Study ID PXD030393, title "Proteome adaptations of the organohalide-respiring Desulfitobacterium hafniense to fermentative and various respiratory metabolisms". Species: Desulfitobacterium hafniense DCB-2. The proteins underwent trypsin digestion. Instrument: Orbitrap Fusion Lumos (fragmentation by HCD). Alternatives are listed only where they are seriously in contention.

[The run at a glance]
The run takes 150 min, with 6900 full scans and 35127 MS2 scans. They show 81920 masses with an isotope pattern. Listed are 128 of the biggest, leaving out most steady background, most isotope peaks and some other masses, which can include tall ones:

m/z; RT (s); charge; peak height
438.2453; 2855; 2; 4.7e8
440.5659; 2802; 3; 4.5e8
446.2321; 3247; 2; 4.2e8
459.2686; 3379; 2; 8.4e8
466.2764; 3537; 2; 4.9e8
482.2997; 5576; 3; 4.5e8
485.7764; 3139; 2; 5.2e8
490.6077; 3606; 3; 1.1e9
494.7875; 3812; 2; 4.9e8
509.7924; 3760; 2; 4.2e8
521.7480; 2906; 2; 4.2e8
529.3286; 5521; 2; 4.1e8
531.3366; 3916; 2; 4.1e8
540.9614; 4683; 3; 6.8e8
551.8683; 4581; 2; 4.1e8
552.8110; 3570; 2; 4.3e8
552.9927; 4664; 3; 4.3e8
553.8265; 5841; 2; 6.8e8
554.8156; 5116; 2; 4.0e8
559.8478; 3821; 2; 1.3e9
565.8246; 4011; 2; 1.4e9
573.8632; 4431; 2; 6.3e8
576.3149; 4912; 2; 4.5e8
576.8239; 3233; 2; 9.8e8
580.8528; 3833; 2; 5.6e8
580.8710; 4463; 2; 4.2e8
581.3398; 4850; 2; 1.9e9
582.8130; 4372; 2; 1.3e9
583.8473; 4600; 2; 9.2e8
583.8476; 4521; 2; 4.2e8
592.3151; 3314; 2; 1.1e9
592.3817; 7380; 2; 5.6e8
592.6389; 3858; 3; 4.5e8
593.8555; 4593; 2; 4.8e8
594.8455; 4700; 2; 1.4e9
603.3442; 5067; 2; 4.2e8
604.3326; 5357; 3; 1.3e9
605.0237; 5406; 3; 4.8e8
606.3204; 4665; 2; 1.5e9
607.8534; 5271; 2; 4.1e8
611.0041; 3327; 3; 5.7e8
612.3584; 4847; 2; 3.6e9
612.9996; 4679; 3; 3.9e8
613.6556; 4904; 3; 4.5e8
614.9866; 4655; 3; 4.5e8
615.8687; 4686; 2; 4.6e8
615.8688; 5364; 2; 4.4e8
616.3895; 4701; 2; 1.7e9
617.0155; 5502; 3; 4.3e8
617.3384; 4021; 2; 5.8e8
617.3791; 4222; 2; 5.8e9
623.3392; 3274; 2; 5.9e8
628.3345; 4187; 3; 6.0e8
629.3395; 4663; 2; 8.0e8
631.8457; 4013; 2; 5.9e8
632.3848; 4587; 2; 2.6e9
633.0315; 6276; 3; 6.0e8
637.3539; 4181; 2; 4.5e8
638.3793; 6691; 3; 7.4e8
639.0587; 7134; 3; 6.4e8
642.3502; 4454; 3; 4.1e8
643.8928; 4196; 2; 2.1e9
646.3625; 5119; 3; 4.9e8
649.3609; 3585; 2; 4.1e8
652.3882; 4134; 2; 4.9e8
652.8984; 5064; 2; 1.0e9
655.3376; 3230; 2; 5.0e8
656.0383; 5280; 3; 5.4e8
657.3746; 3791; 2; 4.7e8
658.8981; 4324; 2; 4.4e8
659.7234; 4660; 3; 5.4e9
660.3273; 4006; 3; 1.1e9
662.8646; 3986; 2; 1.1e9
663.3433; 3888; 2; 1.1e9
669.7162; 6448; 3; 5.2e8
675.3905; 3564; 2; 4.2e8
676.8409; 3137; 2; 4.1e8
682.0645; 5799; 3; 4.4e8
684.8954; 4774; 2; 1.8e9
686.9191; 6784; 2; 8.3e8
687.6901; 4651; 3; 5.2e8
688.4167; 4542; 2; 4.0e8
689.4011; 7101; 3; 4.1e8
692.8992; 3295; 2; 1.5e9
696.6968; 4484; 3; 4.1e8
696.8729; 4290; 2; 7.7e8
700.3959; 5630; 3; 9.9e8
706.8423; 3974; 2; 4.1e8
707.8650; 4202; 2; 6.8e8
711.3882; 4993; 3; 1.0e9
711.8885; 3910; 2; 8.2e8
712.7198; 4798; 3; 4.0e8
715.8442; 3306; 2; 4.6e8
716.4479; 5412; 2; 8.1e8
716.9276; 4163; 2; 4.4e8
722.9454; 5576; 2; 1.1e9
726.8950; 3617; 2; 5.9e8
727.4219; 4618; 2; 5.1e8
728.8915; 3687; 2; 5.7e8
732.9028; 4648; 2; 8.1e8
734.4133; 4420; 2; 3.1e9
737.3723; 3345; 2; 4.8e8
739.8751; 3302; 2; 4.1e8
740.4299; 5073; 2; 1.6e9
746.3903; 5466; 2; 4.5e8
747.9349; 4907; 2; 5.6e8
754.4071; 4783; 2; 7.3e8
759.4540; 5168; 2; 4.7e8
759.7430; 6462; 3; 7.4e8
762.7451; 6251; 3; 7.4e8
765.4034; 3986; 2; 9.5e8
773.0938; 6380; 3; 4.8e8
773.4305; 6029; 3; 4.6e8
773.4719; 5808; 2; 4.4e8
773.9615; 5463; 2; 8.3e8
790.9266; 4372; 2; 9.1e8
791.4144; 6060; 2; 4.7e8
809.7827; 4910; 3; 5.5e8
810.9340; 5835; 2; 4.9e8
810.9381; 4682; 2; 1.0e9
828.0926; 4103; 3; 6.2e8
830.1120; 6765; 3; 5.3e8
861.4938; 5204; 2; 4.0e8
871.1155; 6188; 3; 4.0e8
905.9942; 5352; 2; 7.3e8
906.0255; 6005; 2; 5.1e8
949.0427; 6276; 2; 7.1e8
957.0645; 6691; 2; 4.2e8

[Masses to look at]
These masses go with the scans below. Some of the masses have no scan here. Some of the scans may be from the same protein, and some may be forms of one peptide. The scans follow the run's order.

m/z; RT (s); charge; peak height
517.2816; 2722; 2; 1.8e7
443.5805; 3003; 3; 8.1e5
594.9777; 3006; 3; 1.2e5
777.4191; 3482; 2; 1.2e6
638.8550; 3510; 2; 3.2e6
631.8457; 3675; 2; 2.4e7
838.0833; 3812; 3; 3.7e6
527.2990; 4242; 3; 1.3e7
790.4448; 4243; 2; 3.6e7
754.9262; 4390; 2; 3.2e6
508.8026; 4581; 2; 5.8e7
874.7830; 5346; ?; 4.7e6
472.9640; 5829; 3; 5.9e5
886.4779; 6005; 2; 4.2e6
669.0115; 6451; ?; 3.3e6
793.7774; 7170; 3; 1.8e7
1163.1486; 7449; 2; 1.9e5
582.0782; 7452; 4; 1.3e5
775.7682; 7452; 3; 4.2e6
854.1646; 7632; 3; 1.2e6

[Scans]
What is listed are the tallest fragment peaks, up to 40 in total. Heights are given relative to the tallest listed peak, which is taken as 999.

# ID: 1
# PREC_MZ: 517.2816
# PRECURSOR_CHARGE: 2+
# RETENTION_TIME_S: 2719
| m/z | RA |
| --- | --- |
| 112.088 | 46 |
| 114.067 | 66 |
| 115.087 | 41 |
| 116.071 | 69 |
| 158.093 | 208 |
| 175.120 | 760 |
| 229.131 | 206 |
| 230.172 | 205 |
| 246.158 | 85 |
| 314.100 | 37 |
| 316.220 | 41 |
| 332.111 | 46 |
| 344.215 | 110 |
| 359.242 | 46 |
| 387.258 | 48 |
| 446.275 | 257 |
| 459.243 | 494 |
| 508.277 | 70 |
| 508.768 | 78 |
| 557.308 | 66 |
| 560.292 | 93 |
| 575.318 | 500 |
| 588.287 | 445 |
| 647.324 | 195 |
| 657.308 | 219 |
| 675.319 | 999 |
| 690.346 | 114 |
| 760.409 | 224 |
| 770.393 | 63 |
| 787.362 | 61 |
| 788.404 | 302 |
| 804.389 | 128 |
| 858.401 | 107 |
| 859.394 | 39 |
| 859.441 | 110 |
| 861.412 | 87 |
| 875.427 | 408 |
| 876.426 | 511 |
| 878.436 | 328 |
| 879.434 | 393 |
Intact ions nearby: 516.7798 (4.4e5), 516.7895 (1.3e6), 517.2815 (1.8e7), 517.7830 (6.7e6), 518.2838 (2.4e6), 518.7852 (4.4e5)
Rank 1: (tmt)-NDESIAR
Reliability: near certain, 99%
Peak annotations:
- b4, 675.319
- y1, 175.120
- y5, 575.318
- b2, 459.243
- b3, 588.287
- b5, 788.404
- y4, 446.275
- a5, 760.409
- b4-H2O, 657.308
- y1-NH3, 158.093
- y2-NH3, 229.131
- intact tag, 230.172
- a4, 647.324
- y6, 690.346
- b6, 859.441
- b1, 344.215
- a3, 560.292
- y2, 246.158
- p-NH3++, 508.768
- p-H2O++, 508.277
- y5-H2O, 557.308
- b5-H2O, 770.393
- internal-DES, 332.111
- y3, 359.242
- Imm-R-NH3, 112.088
- a1, 316.220
- internal-DES-H2O, 314.100

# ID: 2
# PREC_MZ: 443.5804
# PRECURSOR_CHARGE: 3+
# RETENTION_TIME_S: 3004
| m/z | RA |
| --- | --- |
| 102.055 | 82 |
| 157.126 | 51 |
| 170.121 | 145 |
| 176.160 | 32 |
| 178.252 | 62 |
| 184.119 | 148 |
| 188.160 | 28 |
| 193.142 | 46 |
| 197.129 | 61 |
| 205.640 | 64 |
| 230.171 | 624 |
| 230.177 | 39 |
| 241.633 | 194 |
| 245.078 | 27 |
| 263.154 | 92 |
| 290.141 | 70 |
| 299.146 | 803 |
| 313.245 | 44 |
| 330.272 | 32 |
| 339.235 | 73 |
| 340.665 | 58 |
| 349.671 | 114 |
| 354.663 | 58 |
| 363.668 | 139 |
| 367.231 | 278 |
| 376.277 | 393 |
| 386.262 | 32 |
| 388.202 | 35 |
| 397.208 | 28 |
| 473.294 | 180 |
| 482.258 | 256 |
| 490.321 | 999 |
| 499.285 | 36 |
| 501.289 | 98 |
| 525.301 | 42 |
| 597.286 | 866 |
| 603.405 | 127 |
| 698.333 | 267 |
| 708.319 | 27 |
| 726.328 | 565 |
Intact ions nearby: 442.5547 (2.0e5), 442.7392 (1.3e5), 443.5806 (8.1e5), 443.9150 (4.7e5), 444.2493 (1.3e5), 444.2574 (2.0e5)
Rank 1: (tmt)-HDDEINK(tmt)
Reliability: near certain, 99%
Peak annotations:
- y2, 490.321
- b3, 597.286
- b3++, 299.146
- intact tag, 230.171
- b4, 726.328
- y1, 376.277
- b1, 367.231
- a4, 698.333
- b2, 482.258
- b2++, 241.633
- y2-NH3, 473.294
- b1++, 184.119
- b4++, 363.668
- y3, 603.405
- Imm-E, 102.055
- a1, 339.235
- b3-H2O++, 290.141
- b4-H2O++, 354.663
- b4-H2O, 708.319
- internal-DE, 245.078

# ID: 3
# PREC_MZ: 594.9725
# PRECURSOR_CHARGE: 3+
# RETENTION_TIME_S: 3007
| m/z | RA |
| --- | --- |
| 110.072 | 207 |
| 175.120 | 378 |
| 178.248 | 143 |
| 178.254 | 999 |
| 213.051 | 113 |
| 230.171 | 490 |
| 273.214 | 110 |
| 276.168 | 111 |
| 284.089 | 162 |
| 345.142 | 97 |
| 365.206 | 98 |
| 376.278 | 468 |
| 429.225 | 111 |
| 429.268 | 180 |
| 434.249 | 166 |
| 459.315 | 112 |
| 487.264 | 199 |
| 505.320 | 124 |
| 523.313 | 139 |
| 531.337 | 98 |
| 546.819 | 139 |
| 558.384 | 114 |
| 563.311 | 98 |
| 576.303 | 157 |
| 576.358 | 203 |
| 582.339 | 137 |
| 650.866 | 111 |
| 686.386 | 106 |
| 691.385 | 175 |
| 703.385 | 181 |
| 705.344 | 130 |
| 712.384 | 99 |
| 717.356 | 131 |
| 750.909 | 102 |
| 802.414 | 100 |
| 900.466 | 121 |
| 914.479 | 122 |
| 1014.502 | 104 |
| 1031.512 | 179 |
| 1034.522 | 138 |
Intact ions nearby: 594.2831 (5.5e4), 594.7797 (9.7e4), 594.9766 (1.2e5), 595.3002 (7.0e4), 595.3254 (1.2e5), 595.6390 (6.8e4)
Rank 1: (tmt)-QAM(ox)EASTQDAEK(tmt)
Reliability: near certain, 99%
Peak annotations:
- intact tag, 230.171
- y1, 376.278
- y3, 576.358
- b2, 429.268
- y4, 691.385
- b3, 576.303
- b4, 705.344
- y2, 505.320
- b7-CH4SO, 900.466
- y5-NH3, 802.414
- b5-CH4SO, 712.384
- internal-TQD, 345.142

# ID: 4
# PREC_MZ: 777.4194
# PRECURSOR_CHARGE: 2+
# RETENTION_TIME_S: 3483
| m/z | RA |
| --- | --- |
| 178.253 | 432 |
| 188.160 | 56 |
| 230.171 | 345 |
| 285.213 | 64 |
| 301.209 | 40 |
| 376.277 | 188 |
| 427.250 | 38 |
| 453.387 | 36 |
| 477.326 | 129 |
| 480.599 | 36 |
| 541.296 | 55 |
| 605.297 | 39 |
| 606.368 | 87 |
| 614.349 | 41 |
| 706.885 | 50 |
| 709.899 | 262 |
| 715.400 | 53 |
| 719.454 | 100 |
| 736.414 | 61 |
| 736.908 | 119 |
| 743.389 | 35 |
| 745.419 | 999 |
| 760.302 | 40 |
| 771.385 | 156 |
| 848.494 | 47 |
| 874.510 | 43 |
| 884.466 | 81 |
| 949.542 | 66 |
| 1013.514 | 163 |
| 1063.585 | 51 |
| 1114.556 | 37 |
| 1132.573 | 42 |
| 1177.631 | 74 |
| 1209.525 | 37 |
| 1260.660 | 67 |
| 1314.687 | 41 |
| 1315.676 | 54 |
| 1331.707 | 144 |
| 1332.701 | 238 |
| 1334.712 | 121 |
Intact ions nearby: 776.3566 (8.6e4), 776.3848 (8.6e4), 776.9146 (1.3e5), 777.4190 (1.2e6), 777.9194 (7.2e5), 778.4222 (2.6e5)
Rank 1: (tmt)-M(ox)NNTEIETK(tmt)
Reliability: near certain, 99%
Peak annotations:
- p-CH4SO++, 745.419
- intact tag, 230.171
- y1, 376.277
- b7-CH4SO, 1013.514
- b5-CH4SO, 771.385
- y2, 477.326
- y4, 719.454
- y3, 606.368
- b6-CH4SO, 884.466
- y8, 1177.631
- y6, 949.542
- b3-CH4SO, 541.296
- y7, 1063.585
- y5, 848.494
- b3, 605.297
- b2-CH4SO, 427.250
- b8-CH4SO, 1114.556

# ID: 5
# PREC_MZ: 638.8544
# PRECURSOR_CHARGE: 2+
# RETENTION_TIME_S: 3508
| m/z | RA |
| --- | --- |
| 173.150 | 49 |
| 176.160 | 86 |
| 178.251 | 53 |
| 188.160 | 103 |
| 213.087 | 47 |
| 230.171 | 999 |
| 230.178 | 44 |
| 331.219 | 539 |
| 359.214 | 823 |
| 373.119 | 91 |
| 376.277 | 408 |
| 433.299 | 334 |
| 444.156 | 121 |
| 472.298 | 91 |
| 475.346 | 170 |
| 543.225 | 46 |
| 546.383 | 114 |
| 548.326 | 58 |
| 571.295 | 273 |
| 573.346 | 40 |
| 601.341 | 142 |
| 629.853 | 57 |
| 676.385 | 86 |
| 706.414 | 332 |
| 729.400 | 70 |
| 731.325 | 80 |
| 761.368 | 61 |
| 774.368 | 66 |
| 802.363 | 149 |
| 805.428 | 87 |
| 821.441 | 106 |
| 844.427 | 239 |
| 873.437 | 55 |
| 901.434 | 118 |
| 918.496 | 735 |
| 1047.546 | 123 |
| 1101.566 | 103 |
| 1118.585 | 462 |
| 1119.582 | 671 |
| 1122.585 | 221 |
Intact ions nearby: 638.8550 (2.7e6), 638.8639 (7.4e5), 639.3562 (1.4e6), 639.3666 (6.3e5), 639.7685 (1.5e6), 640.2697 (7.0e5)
Rank 1: (tmt)-EPDC(cam)AVK(tmt)
Reliability: near certain, 99%
Peak annotations:
- intact tag, 230.171
- b1, 359.214
- y6, 918.496
- a1, 331.219
- y1, 376.277
- y4, 706.414
- b3, 571.295
- y2, 475.346
- b5, 802.363
- internal-PDC(cam)A, 444.156
- b6, 901.434
- y3, 546.383
- y5, 821.441
- internal-PDC(cam), 373.119
- b4, 731.325
- a5, 774.368
- p-H2O++, 629.853
- a6, 873.437
- internal-PD, 213.087
- internal-PDC(cam)AV, 543.225

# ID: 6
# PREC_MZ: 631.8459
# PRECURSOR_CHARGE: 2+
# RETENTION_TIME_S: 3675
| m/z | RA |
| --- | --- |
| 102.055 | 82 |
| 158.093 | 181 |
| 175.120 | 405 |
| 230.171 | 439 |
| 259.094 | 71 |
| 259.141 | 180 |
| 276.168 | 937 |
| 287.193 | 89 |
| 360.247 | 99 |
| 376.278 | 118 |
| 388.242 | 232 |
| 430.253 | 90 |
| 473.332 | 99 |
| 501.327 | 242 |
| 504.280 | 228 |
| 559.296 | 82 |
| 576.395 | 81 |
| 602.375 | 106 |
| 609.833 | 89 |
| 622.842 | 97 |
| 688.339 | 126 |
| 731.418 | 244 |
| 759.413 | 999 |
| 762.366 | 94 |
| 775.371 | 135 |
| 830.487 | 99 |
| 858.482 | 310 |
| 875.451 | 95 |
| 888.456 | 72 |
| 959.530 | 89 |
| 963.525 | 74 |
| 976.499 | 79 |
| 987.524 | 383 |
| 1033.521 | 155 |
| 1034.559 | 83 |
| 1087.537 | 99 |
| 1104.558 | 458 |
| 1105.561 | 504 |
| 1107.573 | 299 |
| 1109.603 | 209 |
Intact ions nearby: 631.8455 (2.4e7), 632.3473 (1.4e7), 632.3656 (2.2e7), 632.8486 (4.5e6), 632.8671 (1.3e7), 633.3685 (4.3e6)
Rank 1: (tmt)-GTIEEVETR
Reliability: near certain, 99%
Peak annotations:
- b5, 759.413
- y2, 276.168
- intact tag, 230.171
- y1, 175.120
- b7, 987.524
- b6, 858.482
- a5, 731.418
- b3, 501.327
- b2, 388.242
- y4, 504.280
- y1-NH3, 158.093
- y2-NH3, 259.141
- a2, 360.247
- a6, 830.487
- a3, 473.332
- p-H2O++, 622.842
- y7, 875.451
- y6, 762.366
- b1, 287.193
- a7, 959.530
- Imm-E, 102.055
- y8, 976.499
- internal-EE, 259.094

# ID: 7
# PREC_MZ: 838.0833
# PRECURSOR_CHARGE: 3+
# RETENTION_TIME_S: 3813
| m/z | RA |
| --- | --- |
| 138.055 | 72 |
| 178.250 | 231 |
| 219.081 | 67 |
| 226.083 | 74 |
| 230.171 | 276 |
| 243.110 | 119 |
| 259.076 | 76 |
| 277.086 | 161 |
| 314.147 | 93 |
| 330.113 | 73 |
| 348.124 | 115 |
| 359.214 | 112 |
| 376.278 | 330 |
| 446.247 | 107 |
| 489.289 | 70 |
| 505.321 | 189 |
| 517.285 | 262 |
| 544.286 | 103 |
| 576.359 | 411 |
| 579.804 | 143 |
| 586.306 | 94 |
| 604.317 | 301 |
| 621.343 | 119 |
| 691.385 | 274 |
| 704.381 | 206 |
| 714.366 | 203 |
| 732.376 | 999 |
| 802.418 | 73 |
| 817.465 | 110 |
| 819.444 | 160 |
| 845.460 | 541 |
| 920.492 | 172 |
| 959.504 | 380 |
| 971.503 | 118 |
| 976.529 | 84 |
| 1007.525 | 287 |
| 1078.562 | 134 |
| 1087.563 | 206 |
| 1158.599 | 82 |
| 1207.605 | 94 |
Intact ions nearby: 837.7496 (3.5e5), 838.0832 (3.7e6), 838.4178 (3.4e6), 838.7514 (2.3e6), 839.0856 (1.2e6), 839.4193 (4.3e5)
Against scan 3, this peptide measures about 729.33 Da heavier. Shared peaks include scan 3's y1, y2, y3 and y4. Shifted by that mass: scan 3's b2 to 1158.599 (b9 here).
Rank 1: (tmt)-ESASQINQAM(ox)EASTQDAEK(tmt)
Reliability: near certain, 99%
Peak annotations:
- b5, 732.376
- b6, 845.460
- y3, 576.359
- b7, 959.504
- y1, 376.278
- b4, 604.317
- y7, 1007.525
- intact tag, 230.171
- y4, 691.385
- b3, 517.285
- a5, 704.381
- b8, 1087.563
- b5-H2O, 714.366
- y2, 505.321
- y6, 920.492
- internal-M(ox)E, 277.086
- y5, 819.444
- y8, 1078.562
- internal-NQ, 243.110
- internal-AM(ox)E, 348.124
- b1, 359.214
- a6, 817.465
- b2, 446.247
- y9, 1207.605
- b4-H2O, 586.306
- internal-NQA, 314.147
- b9, 1158.599
- internal-M(ox)E-H2O, 259.076
- internal-AM(ox)E-H2O, 330.113
- y5-NH3, 802.418
- a3, 489.289
- internal-AM(ox), 219.081

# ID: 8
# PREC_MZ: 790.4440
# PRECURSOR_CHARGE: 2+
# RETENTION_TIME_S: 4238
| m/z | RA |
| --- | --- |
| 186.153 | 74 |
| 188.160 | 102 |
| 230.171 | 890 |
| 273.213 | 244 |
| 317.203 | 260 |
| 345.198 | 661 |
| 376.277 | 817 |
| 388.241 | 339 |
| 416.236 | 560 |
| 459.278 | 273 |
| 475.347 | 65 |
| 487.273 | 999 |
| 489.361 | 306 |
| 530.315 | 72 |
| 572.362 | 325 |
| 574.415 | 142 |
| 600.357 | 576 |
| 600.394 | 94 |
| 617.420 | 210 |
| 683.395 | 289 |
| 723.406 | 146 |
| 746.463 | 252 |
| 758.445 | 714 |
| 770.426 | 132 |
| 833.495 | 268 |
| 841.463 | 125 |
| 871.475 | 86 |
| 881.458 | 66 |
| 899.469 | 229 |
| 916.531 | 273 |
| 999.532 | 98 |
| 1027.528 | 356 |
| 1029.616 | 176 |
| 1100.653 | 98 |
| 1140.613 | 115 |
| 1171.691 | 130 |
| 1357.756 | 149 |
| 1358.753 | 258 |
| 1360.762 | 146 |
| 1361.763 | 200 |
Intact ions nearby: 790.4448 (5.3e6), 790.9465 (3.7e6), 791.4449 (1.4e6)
Rank 1: (tmt)-DAALM(ox)SEQIK(tmt)
Reliability: near certain, 99%
Peak annotations:
- b3, 487.273
- intact tag, 230.171
- y1, 376.277
- p-CH4SO++, 758.445
- b1, 345.198
- b4, 600.357
- b2, 416.236
- b8-CH4SO, 1027.528
- a2, 388.241
- a4, 572.362
- y2, 489.361
- b5-CH4SO, 683.395
- y6-CH4SO, 916.531
- a3, 459.278
- y5, 833.495
- a1, 317.203
- y4, 746.463
- b7-CH4SO, 899.469
- y3, 617.420
- y7-CH4SO, 1029.616
- b6-CH4SO, 770.426
- y9-CH4SO, 1171.691
- b9-CH4SO, 1140.613
- y8-CH4SO, 1100.653
- y3-NH3, 600.394

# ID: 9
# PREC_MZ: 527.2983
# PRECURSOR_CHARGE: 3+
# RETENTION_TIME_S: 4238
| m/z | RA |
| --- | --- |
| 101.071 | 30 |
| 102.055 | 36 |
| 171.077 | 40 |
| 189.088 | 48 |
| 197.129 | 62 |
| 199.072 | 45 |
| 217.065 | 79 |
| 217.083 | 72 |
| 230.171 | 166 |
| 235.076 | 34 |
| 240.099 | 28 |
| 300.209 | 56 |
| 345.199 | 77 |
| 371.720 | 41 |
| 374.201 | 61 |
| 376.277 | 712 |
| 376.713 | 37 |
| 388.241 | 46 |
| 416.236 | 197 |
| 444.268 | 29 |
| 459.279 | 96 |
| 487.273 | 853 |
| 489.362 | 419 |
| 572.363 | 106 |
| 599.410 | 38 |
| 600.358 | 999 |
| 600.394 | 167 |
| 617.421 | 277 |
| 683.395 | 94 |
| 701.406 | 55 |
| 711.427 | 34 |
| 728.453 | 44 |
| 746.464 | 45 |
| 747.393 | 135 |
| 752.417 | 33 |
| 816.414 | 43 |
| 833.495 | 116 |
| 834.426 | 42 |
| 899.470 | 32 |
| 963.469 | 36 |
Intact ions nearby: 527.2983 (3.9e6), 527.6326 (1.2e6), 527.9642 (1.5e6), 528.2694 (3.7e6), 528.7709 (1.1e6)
Same neutral mass as scan 8, at another charge and at about the same time. The peaks in common include that scan's b2, b3, b4, y1, y2, y3, y4 and y5.
Rank 1: (tmt)-DAALM(ox)SEQIK(tmt)
Reliability: near certain, 99%
Peak annotations:
- b4, 600.358
- b3, 487.273
- y1, 376.277
- y2, 489.362
- y3, 617.421
- b2, 416.236
- y3-NH3, 600.394
- intact tag, 230.171
- b5, 747.393
- y5, 833.495
- a4, 572.363
- a3, 459.279
- b5-CH4SO, 683.395
- internal-M(ox)S-H2O, 217.065
- b1, 345.199
- internal-SE, 217.083
- internal-SE-CO, 189.088
- a2, 388.241
- y4, 746.464
- internal-SE-H2O, 199.072
- y4-H2O, 728.453
- b6-H2O, 816.414
- b6, 834.426
- y3-H2O, 599.410
- b7, 963.469
- Imm-E, 102.055
- internal-M(ox)S, 235.076
- b7-CH4SO, 899.470
- Imm-Q, 101.071

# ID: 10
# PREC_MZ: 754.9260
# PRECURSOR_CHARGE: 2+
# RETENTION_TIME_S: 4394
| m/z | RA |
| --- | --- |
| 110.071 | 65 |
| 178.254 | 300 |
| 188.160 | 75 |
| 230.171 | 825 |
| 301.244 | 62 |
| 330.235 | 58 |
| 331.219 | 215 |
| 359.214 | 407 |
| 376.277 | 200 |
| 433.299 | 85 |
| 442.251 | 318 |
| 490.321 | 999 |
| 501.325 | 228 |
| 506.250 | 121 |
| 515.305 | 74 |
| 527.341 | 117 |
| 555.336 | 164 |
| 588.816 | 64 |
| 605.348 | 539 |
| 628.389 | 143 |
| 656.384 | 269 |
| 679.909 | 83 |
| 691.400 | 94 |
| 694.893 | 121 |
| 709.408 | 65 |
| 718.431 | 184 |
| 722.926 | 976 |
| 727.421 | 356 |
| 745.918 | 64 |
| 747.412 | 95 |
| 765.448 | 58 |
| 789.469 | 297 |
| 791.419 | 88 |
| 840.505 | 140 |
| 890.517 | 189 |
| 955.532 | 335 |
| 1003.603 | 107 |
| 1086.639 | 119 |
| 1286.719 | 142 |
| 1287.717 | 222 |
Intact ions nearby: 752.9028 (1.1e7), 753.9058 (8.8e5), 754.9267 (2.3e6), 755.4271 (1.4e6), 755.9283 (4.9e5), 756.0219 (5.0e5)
Rank 1: (tmt)-EM(ox)ITALN(deam)GGK(tmt)
Reliability: near certain, 99%
Peak annotations:
- y3, 490.321
- p-CH4SO++, 722.926
- intact tag, 230.171
- y4, 605.348
- b1, 359.214
- b5-CH4SO, 727.421
- b7-CH4SO, 955.532
- b2-CH4SO, 442.251
- y6, 789.469
- b4-CH4SO, 656.384
- a1, 331.219
- y1, 376.277
- y7, 890.517
- y5, 718.431
- b3-CH4SO, 555.336
- b6-CH4SO, 840.505
- b2, 506.250
- y9-CH4SO, 1086.639
- y8, 1003.603
- b5, 791.419
- y2, 433.299
- p-H2O++, 745.918

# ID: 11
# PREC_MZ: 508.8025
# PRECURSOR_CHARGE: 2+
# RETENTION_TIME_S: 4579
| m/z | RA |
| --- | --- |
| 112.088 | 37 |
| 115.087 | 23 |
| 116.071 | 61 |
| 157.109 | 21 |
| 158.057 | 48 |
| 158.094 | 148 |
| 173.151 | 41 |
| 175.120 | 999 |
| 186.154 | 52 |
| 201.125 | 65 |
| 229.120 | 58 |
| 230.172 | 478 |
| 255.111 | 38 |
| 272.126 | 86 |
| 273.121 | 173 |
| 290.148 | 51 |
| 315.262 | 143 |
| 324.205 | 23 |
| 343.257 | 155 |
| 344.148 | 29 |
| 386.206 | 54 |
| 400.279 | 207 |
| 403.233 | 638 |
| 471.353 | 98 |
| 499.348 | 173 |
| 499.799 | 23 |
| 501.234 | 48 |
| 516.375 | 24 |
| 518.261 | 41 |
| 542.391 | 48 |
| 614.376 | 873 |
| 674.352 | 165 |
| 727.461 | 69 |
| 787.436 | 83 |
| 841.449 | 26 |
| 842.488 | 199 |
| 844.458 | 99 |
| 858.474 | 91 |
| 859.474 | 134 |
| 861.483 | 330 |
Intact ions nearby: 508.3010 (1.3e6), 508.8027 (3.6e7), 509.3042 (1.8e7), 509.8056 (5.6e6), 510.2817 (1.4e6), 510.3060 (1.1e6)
Rank 1: (tmt)-LGVDLDR
Reliability: near certain, 99%
Peak annotations:
- y1, 175.120
- b4, 614.376
- y3, 403.233
- intact tag, 230.172
- b2, 400.279
- b6, 842.488
- b3, 499.348
- y2-NH3, 273.121
- y6, 674.352
- b1, 343.257
- y1-NH3, 158.094
- a1, 315.262
- a3, 471.353
- internal-GVD, 272.126
- b5, 727.461
- internal-DL-CO, 201.125
- internal-DL, 229.120
- y3-NH3, 386.206
- y2, 290.148
- y4-NH3, 501.234
- y4, 518.261
- Imm-R-NH3, 112.088
- internal-DLD, 344.148
- p-H2O++, 499.799
- y1-H2O, 157.109

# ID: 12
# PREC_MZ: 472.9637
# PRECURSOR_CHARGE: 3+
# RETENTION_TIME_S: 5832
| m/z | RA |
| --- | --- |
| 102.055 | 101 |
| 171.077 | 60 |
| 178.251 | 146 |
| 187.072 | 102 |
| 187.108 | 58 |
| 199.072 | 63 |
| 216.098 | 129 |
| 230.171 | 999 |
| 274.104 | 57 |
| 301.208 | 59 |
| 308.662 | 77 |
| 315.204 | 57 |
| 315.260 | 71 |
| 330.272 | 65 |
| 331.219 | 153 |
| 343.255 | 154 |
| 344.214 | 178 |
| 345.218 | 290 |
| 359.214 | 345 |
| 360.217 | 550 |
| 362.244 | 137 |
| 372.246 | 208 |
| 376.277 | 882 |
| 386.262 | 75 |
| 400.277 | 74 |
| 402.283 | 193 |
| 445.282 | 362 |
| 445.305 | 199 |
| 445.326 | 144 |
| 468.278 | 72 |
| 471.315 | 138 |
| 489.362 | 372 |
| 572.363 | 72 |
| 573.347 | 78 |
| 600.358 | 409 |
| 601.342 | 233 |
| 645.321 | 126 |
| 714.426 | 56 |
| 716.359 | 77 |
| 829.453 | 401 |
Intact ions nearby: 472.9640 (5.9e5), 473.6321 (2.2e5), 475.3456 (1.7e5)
Rank 1: (tmt)-IEEIDVLK(tmt)
Reliability: near certain, 99%
Peak annotations:
- intact tag, 230.171
- y1, 376.277
- b5, 829.453
- y2, 489.362
- b3, 601.342
- b1, 343.255
- Imm-E, 102.055
- a3, 573.347
- a1, 315.260
- b4, 714.426

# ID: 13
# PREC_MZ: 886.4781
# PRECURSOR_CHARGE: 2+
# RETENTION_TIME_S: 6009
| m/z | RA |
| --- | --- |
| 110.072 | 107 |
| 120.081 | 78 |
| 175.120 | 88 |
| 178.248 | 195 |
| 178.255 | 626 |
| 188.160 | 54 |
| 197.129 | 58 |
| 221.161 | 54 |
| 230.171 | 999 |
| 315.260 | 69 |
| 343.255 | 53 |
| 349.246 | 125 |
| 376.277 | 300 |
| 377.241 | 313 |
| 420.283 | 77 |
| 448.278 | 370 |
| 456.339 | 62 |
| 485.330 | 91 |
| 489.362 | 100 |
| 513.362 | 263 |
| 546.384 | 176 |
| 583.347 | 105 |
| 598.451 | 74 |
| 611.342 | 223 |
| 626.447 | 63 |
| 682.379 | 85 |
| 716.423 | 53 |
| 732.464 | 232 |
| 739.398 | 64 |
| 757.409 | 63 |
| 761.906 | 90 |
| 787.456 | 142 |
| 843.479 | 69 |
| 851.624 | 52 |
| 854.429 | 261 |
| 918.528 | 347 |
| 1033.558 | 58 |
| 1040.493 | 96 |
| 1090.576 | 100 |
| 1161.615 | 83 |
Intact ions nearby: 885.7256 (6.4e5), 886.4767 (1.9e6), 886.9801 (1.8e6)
Rank 1: (tmt)-FAYAGN(deam)GEWGLK(tmt)
Reliability: near certain, 99%
Peak annotations:
- intact tag, 230.171
- b2, 448.278
- y6, 918.528
- b1, 377.241
- y1, 376.277
- b6, 854.429
- y4, 732.464
- b3, 611.342
- y3, 546.384
- a1, 349.246
- a3, 583.347
- y8, 1090.576
- y2, 489.362
- b8, 1040.493
- b4, 682.379
- y9, 1161.615
- Imm-F, 120.081
- a2, 420.283
- b5, 739.398
- y7, 1033.558

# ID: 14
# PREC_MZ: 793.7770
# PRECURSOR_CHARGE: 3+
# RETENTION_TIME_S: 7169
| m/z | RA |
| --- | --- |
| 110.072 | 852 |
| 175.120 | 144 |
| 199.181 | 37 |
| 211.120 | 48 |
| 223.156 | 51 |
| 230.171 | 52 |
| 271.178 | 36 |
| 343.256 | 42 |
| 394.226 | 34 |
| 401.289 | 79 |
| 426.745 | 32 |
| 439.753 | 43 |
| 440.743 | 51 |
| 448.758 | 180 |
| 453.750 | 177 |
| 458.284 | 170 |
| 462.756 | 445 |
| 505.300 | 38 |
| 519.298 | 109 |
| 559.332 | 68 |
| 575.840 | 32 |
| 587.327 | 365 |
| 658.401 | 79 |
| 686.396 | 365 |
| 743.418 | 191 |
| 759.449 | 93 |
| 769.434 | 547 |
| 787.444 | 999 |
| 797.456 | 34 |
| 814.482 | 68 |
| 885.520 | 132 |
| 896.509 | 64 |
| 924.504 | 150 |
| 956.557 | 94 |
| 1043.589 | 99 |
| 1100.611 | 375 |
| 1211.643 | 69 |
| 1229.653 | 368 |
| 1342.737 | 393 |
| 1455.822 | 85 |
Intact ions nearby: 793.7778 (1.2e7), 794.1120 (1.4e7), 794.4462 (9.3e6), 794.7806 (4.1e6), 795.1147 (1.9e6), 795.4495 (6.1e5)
Rank 1: (tmt)-LDEVTHIIEGSAAQGVEILR
Reliability: near certain, 99%
Peak annotations:
- b5, 787.444
- Imm-H, 110.072
- b5-H2O, 769.434
- b6++, 462.756
- y13, 1342.737
- y11, 1100.611
- y12, 1229.653
- b4, 686.396
- b3, 587.327
- b6-H2O++, 453.750
- b2, 458.284
- b6, 924.504
- y1, 175.120
- y8, 885.520
- b7++, 519.298
- y10, 1043.589
- y9, 956.557
- a5, 759.449
- y14, 1455.822
- a4, 658.401
- y3, 401.289
- y12-H2O, 1211.643
- a3, 559.332
- y7, 814.482
- a6, 896.509
- intact tag, 230.171
- b1, 343.256
- y2-NH3, 271.178
- y7-NH3, 797.456
- b8++, 575.840

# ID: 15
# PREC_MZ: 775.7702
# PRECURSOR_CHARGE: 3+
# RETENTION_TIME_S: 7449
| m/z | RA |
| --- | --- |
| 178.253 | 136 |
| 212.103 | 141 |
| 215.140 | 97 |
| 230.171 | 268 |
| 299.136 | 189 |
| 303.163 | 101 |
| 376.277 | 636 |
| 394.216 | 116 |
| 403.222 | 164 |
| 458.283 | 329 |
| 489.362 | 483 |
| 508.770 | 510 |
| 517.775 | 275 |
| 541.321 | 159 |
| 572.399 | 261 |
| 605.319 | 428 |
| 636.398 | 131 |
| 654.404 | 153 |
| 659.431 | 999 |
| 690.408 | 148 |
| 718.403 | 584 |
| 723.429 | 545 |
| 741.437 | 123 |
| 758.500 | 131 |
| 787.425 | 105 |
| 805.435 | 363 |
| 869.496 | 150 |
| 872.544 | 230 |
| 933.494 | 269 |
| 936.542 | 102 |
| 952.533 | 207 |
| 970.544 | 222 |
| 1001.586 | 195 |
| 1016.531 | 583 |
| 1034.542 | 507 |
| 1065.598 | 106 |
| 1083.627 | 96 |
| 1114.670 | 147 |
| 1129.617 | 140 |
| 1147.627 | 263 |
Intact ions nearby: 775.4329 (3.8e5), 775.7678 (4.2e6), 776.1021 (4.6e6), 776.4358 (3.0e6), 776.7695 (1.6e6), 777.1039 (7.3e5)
Rank 1: (tmt)-LDM(ox)ISQTIIENVSM(ox)LK(tmt)
Reliability: near certain, 99%
Peak annotations:
- y4-CH4SO, 659.431
- y1, 376.277
- b4, 718.403
- b7-H2O, 1016.531
- y4, 723.429
- b7, 1034.542
- y2, 489.362
- b3, 605.319
- b5, 805.435
- b2, 458.283
- b6, 933.494
- intact tag, 230.171
- b8, 1147.627
- y3-CH4SO, 572.399
- y6-CH4SO, 872.544
- b7-CH4SO, 970.544
- y7-CH4SO, 1001.586
- b3-CH4SO, 541.321
- b4-CH4SO, 654.404
- b6-CH4SO, 869.496
- a4, 690.408
- y8-CH4SO, 1114.670
- b8-H2O, 1129.617
- y3, 636.398
- y5-CH4SO, 758.500
- b5-CH4SO, 741.437
- b5-H2O, 787.425
- y6, 936.542
- internal-TI, 215.140
- b8-CH4SO, 1083.627

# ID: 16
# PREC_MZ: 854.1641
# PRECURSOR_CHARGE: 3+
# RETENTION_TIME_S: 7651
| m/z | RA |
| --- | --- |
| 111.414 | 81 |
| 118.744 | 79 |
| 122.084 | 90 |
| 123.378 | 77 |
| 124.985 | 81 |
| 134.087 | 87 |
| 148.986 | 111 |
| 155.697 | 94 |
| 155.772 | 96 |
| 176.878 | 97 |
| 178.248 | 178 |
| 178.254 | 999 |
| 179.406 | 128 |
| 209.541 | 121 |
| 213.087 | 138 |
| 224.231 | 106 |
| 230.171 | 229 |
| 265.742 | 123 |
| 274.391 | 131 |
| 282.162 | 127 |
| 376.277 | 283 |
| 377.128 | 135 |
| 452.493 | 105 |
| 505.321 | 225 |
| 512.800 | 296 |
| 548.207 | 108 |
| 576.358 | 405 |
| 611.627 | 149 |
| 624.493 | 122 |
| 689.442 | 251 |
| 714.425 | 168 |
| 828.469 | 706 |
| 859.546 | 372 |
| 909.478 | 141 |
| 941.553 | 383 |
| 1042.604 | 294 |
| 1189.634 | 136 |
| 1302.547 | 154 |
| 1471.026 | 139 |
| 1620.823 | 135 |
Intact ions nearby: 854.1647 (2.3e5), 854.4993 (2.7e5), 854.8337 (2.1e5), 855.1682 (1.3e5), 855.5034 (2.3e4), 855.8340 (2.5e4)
Rank 1: (tmt)-LIEENITM(ox)IGQTLGLIAEK(tmt)
Reliability: near certain, 99%
Peak annotations:
- b5, 828.469
- y3, 576.358
- b6, 941.553
- y6, 859.546
- b7, 1042.604
- y1, 376.277
- y4, 689.442
- intact tag, 230.171
- y2, 505.321
- b4, 714.425
- b8, 1189.634

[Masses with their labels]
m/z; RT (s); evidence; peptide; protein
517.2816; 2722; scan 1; (tmt)-NDESIAR; Methyl-accepting chemotaxis sensory transducer (B8FSK0)
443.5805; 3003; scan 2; (tmt)-HDDEINK(tmt); Uncharacterized protein (B8FWC7)
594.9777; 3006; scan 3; (tmt)-QAM(ox)EASTQDAEK(tmt); Methyl-accepting chemotaxis sensory transducer (B8FSK0)
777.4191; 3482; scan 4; (tmt)-M(ox)NNTEIETK(tmt); Uncharacterized protein (B8G1E2)
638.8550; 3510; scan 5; (tmt)-EPDC(cam)AVK(tmt); rsgA
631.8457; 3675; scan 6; (tmt)-GTIEEVETR; rsgA
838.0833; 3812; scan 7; (tmt)-ESASQINQAM(ox)EASTQDAEK(tmt); Methyl-accepting chemotaxis sensory transducer (B8FSK0)
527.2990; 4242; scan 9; (tmt)-DAALM(ox)SEQIK(tmt); Methyl-accepting chemotaxis sensory transducer (B8FSK0)
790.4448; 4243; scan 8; (tmt)-DAALM(ox)SEQIK(tmt); Methyl-accepting chemotaxis sensory transducer (B8FSK0)
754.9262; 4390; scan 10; (tmt)-EM(ox)ITALN(deam)GGK(tmt); Methyl-accepting chemotaxis sensory transducer (B8FSK0)
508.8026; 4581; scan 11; (tmt)-LGVDLDR; Carbon monoxide dehydrogenase (B8FRP8)
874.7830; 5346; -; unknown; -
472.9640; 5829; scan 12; (tmt)-IEEIDVLK(tmt); Methyl-accepting chemotaxis sensory transducer (B8FSK0)
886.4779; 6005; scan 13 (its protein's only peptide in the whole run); (tmt)-FAYAGN(deam)GEWGLK(tmt); RNAP delta factor (B8FZ88) (rests on one peptide)
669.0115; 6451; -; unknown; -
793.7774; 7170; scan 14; (tmt)-LDEVTHIIEGSAAQGVEILR; Methyl-accepting chemotaxis sensory transducer (B8FSK0)
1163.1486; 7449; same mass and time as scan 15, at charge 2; (tmt)-LDM(ox)ISQTIIENVSM(ox)LK(tmt); Methyl-accepting chemotaxis sensory transducer (B8FSK0)
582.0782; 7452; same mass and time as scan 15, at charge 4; (tmt)-LDM(ox)ISQTIIENVSM(ox)LK(tmt); Methyl-accepting chemotaxis sensory transducer (B8FSK0)
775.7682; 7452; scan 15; (tmt)-LDM(ox)ISQTIIENVSM(ox)LK(tmt); Methyl-accepting chemotaxis sensory transducer (B8FSK0)
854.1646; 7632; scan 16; (tmt)-LIEENITM(ox)IGQTLGLIAEK(tmt); Uncharacterized protein (B8G1E2)

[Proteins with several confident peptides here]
- Scans 1, 3, 7, 8, 9, 10, 12, 14 and 15: 8 peptides of Methyl-accepting chemotaxis sensory transducer (Dhaf_2177, B8FSK0). These scans cover residues 136-150, 156-165, 262-277, 295-313, 348-357 and 469-488 of its 493 residues.
- Scans 4 and 16: 2 peptides of Uncharacterized protein (Dhaf_3172, B8G1E2). These scans cover residues 1-9 and 12-30 of its 123 residues.
- Scans 5 and 6: 2 peptides of Small ribosomal subunit biogenesis GTPase RsgA (rsgA, B8FS71). These scans cover residues 54-62 and 260-266 of its 296 residues.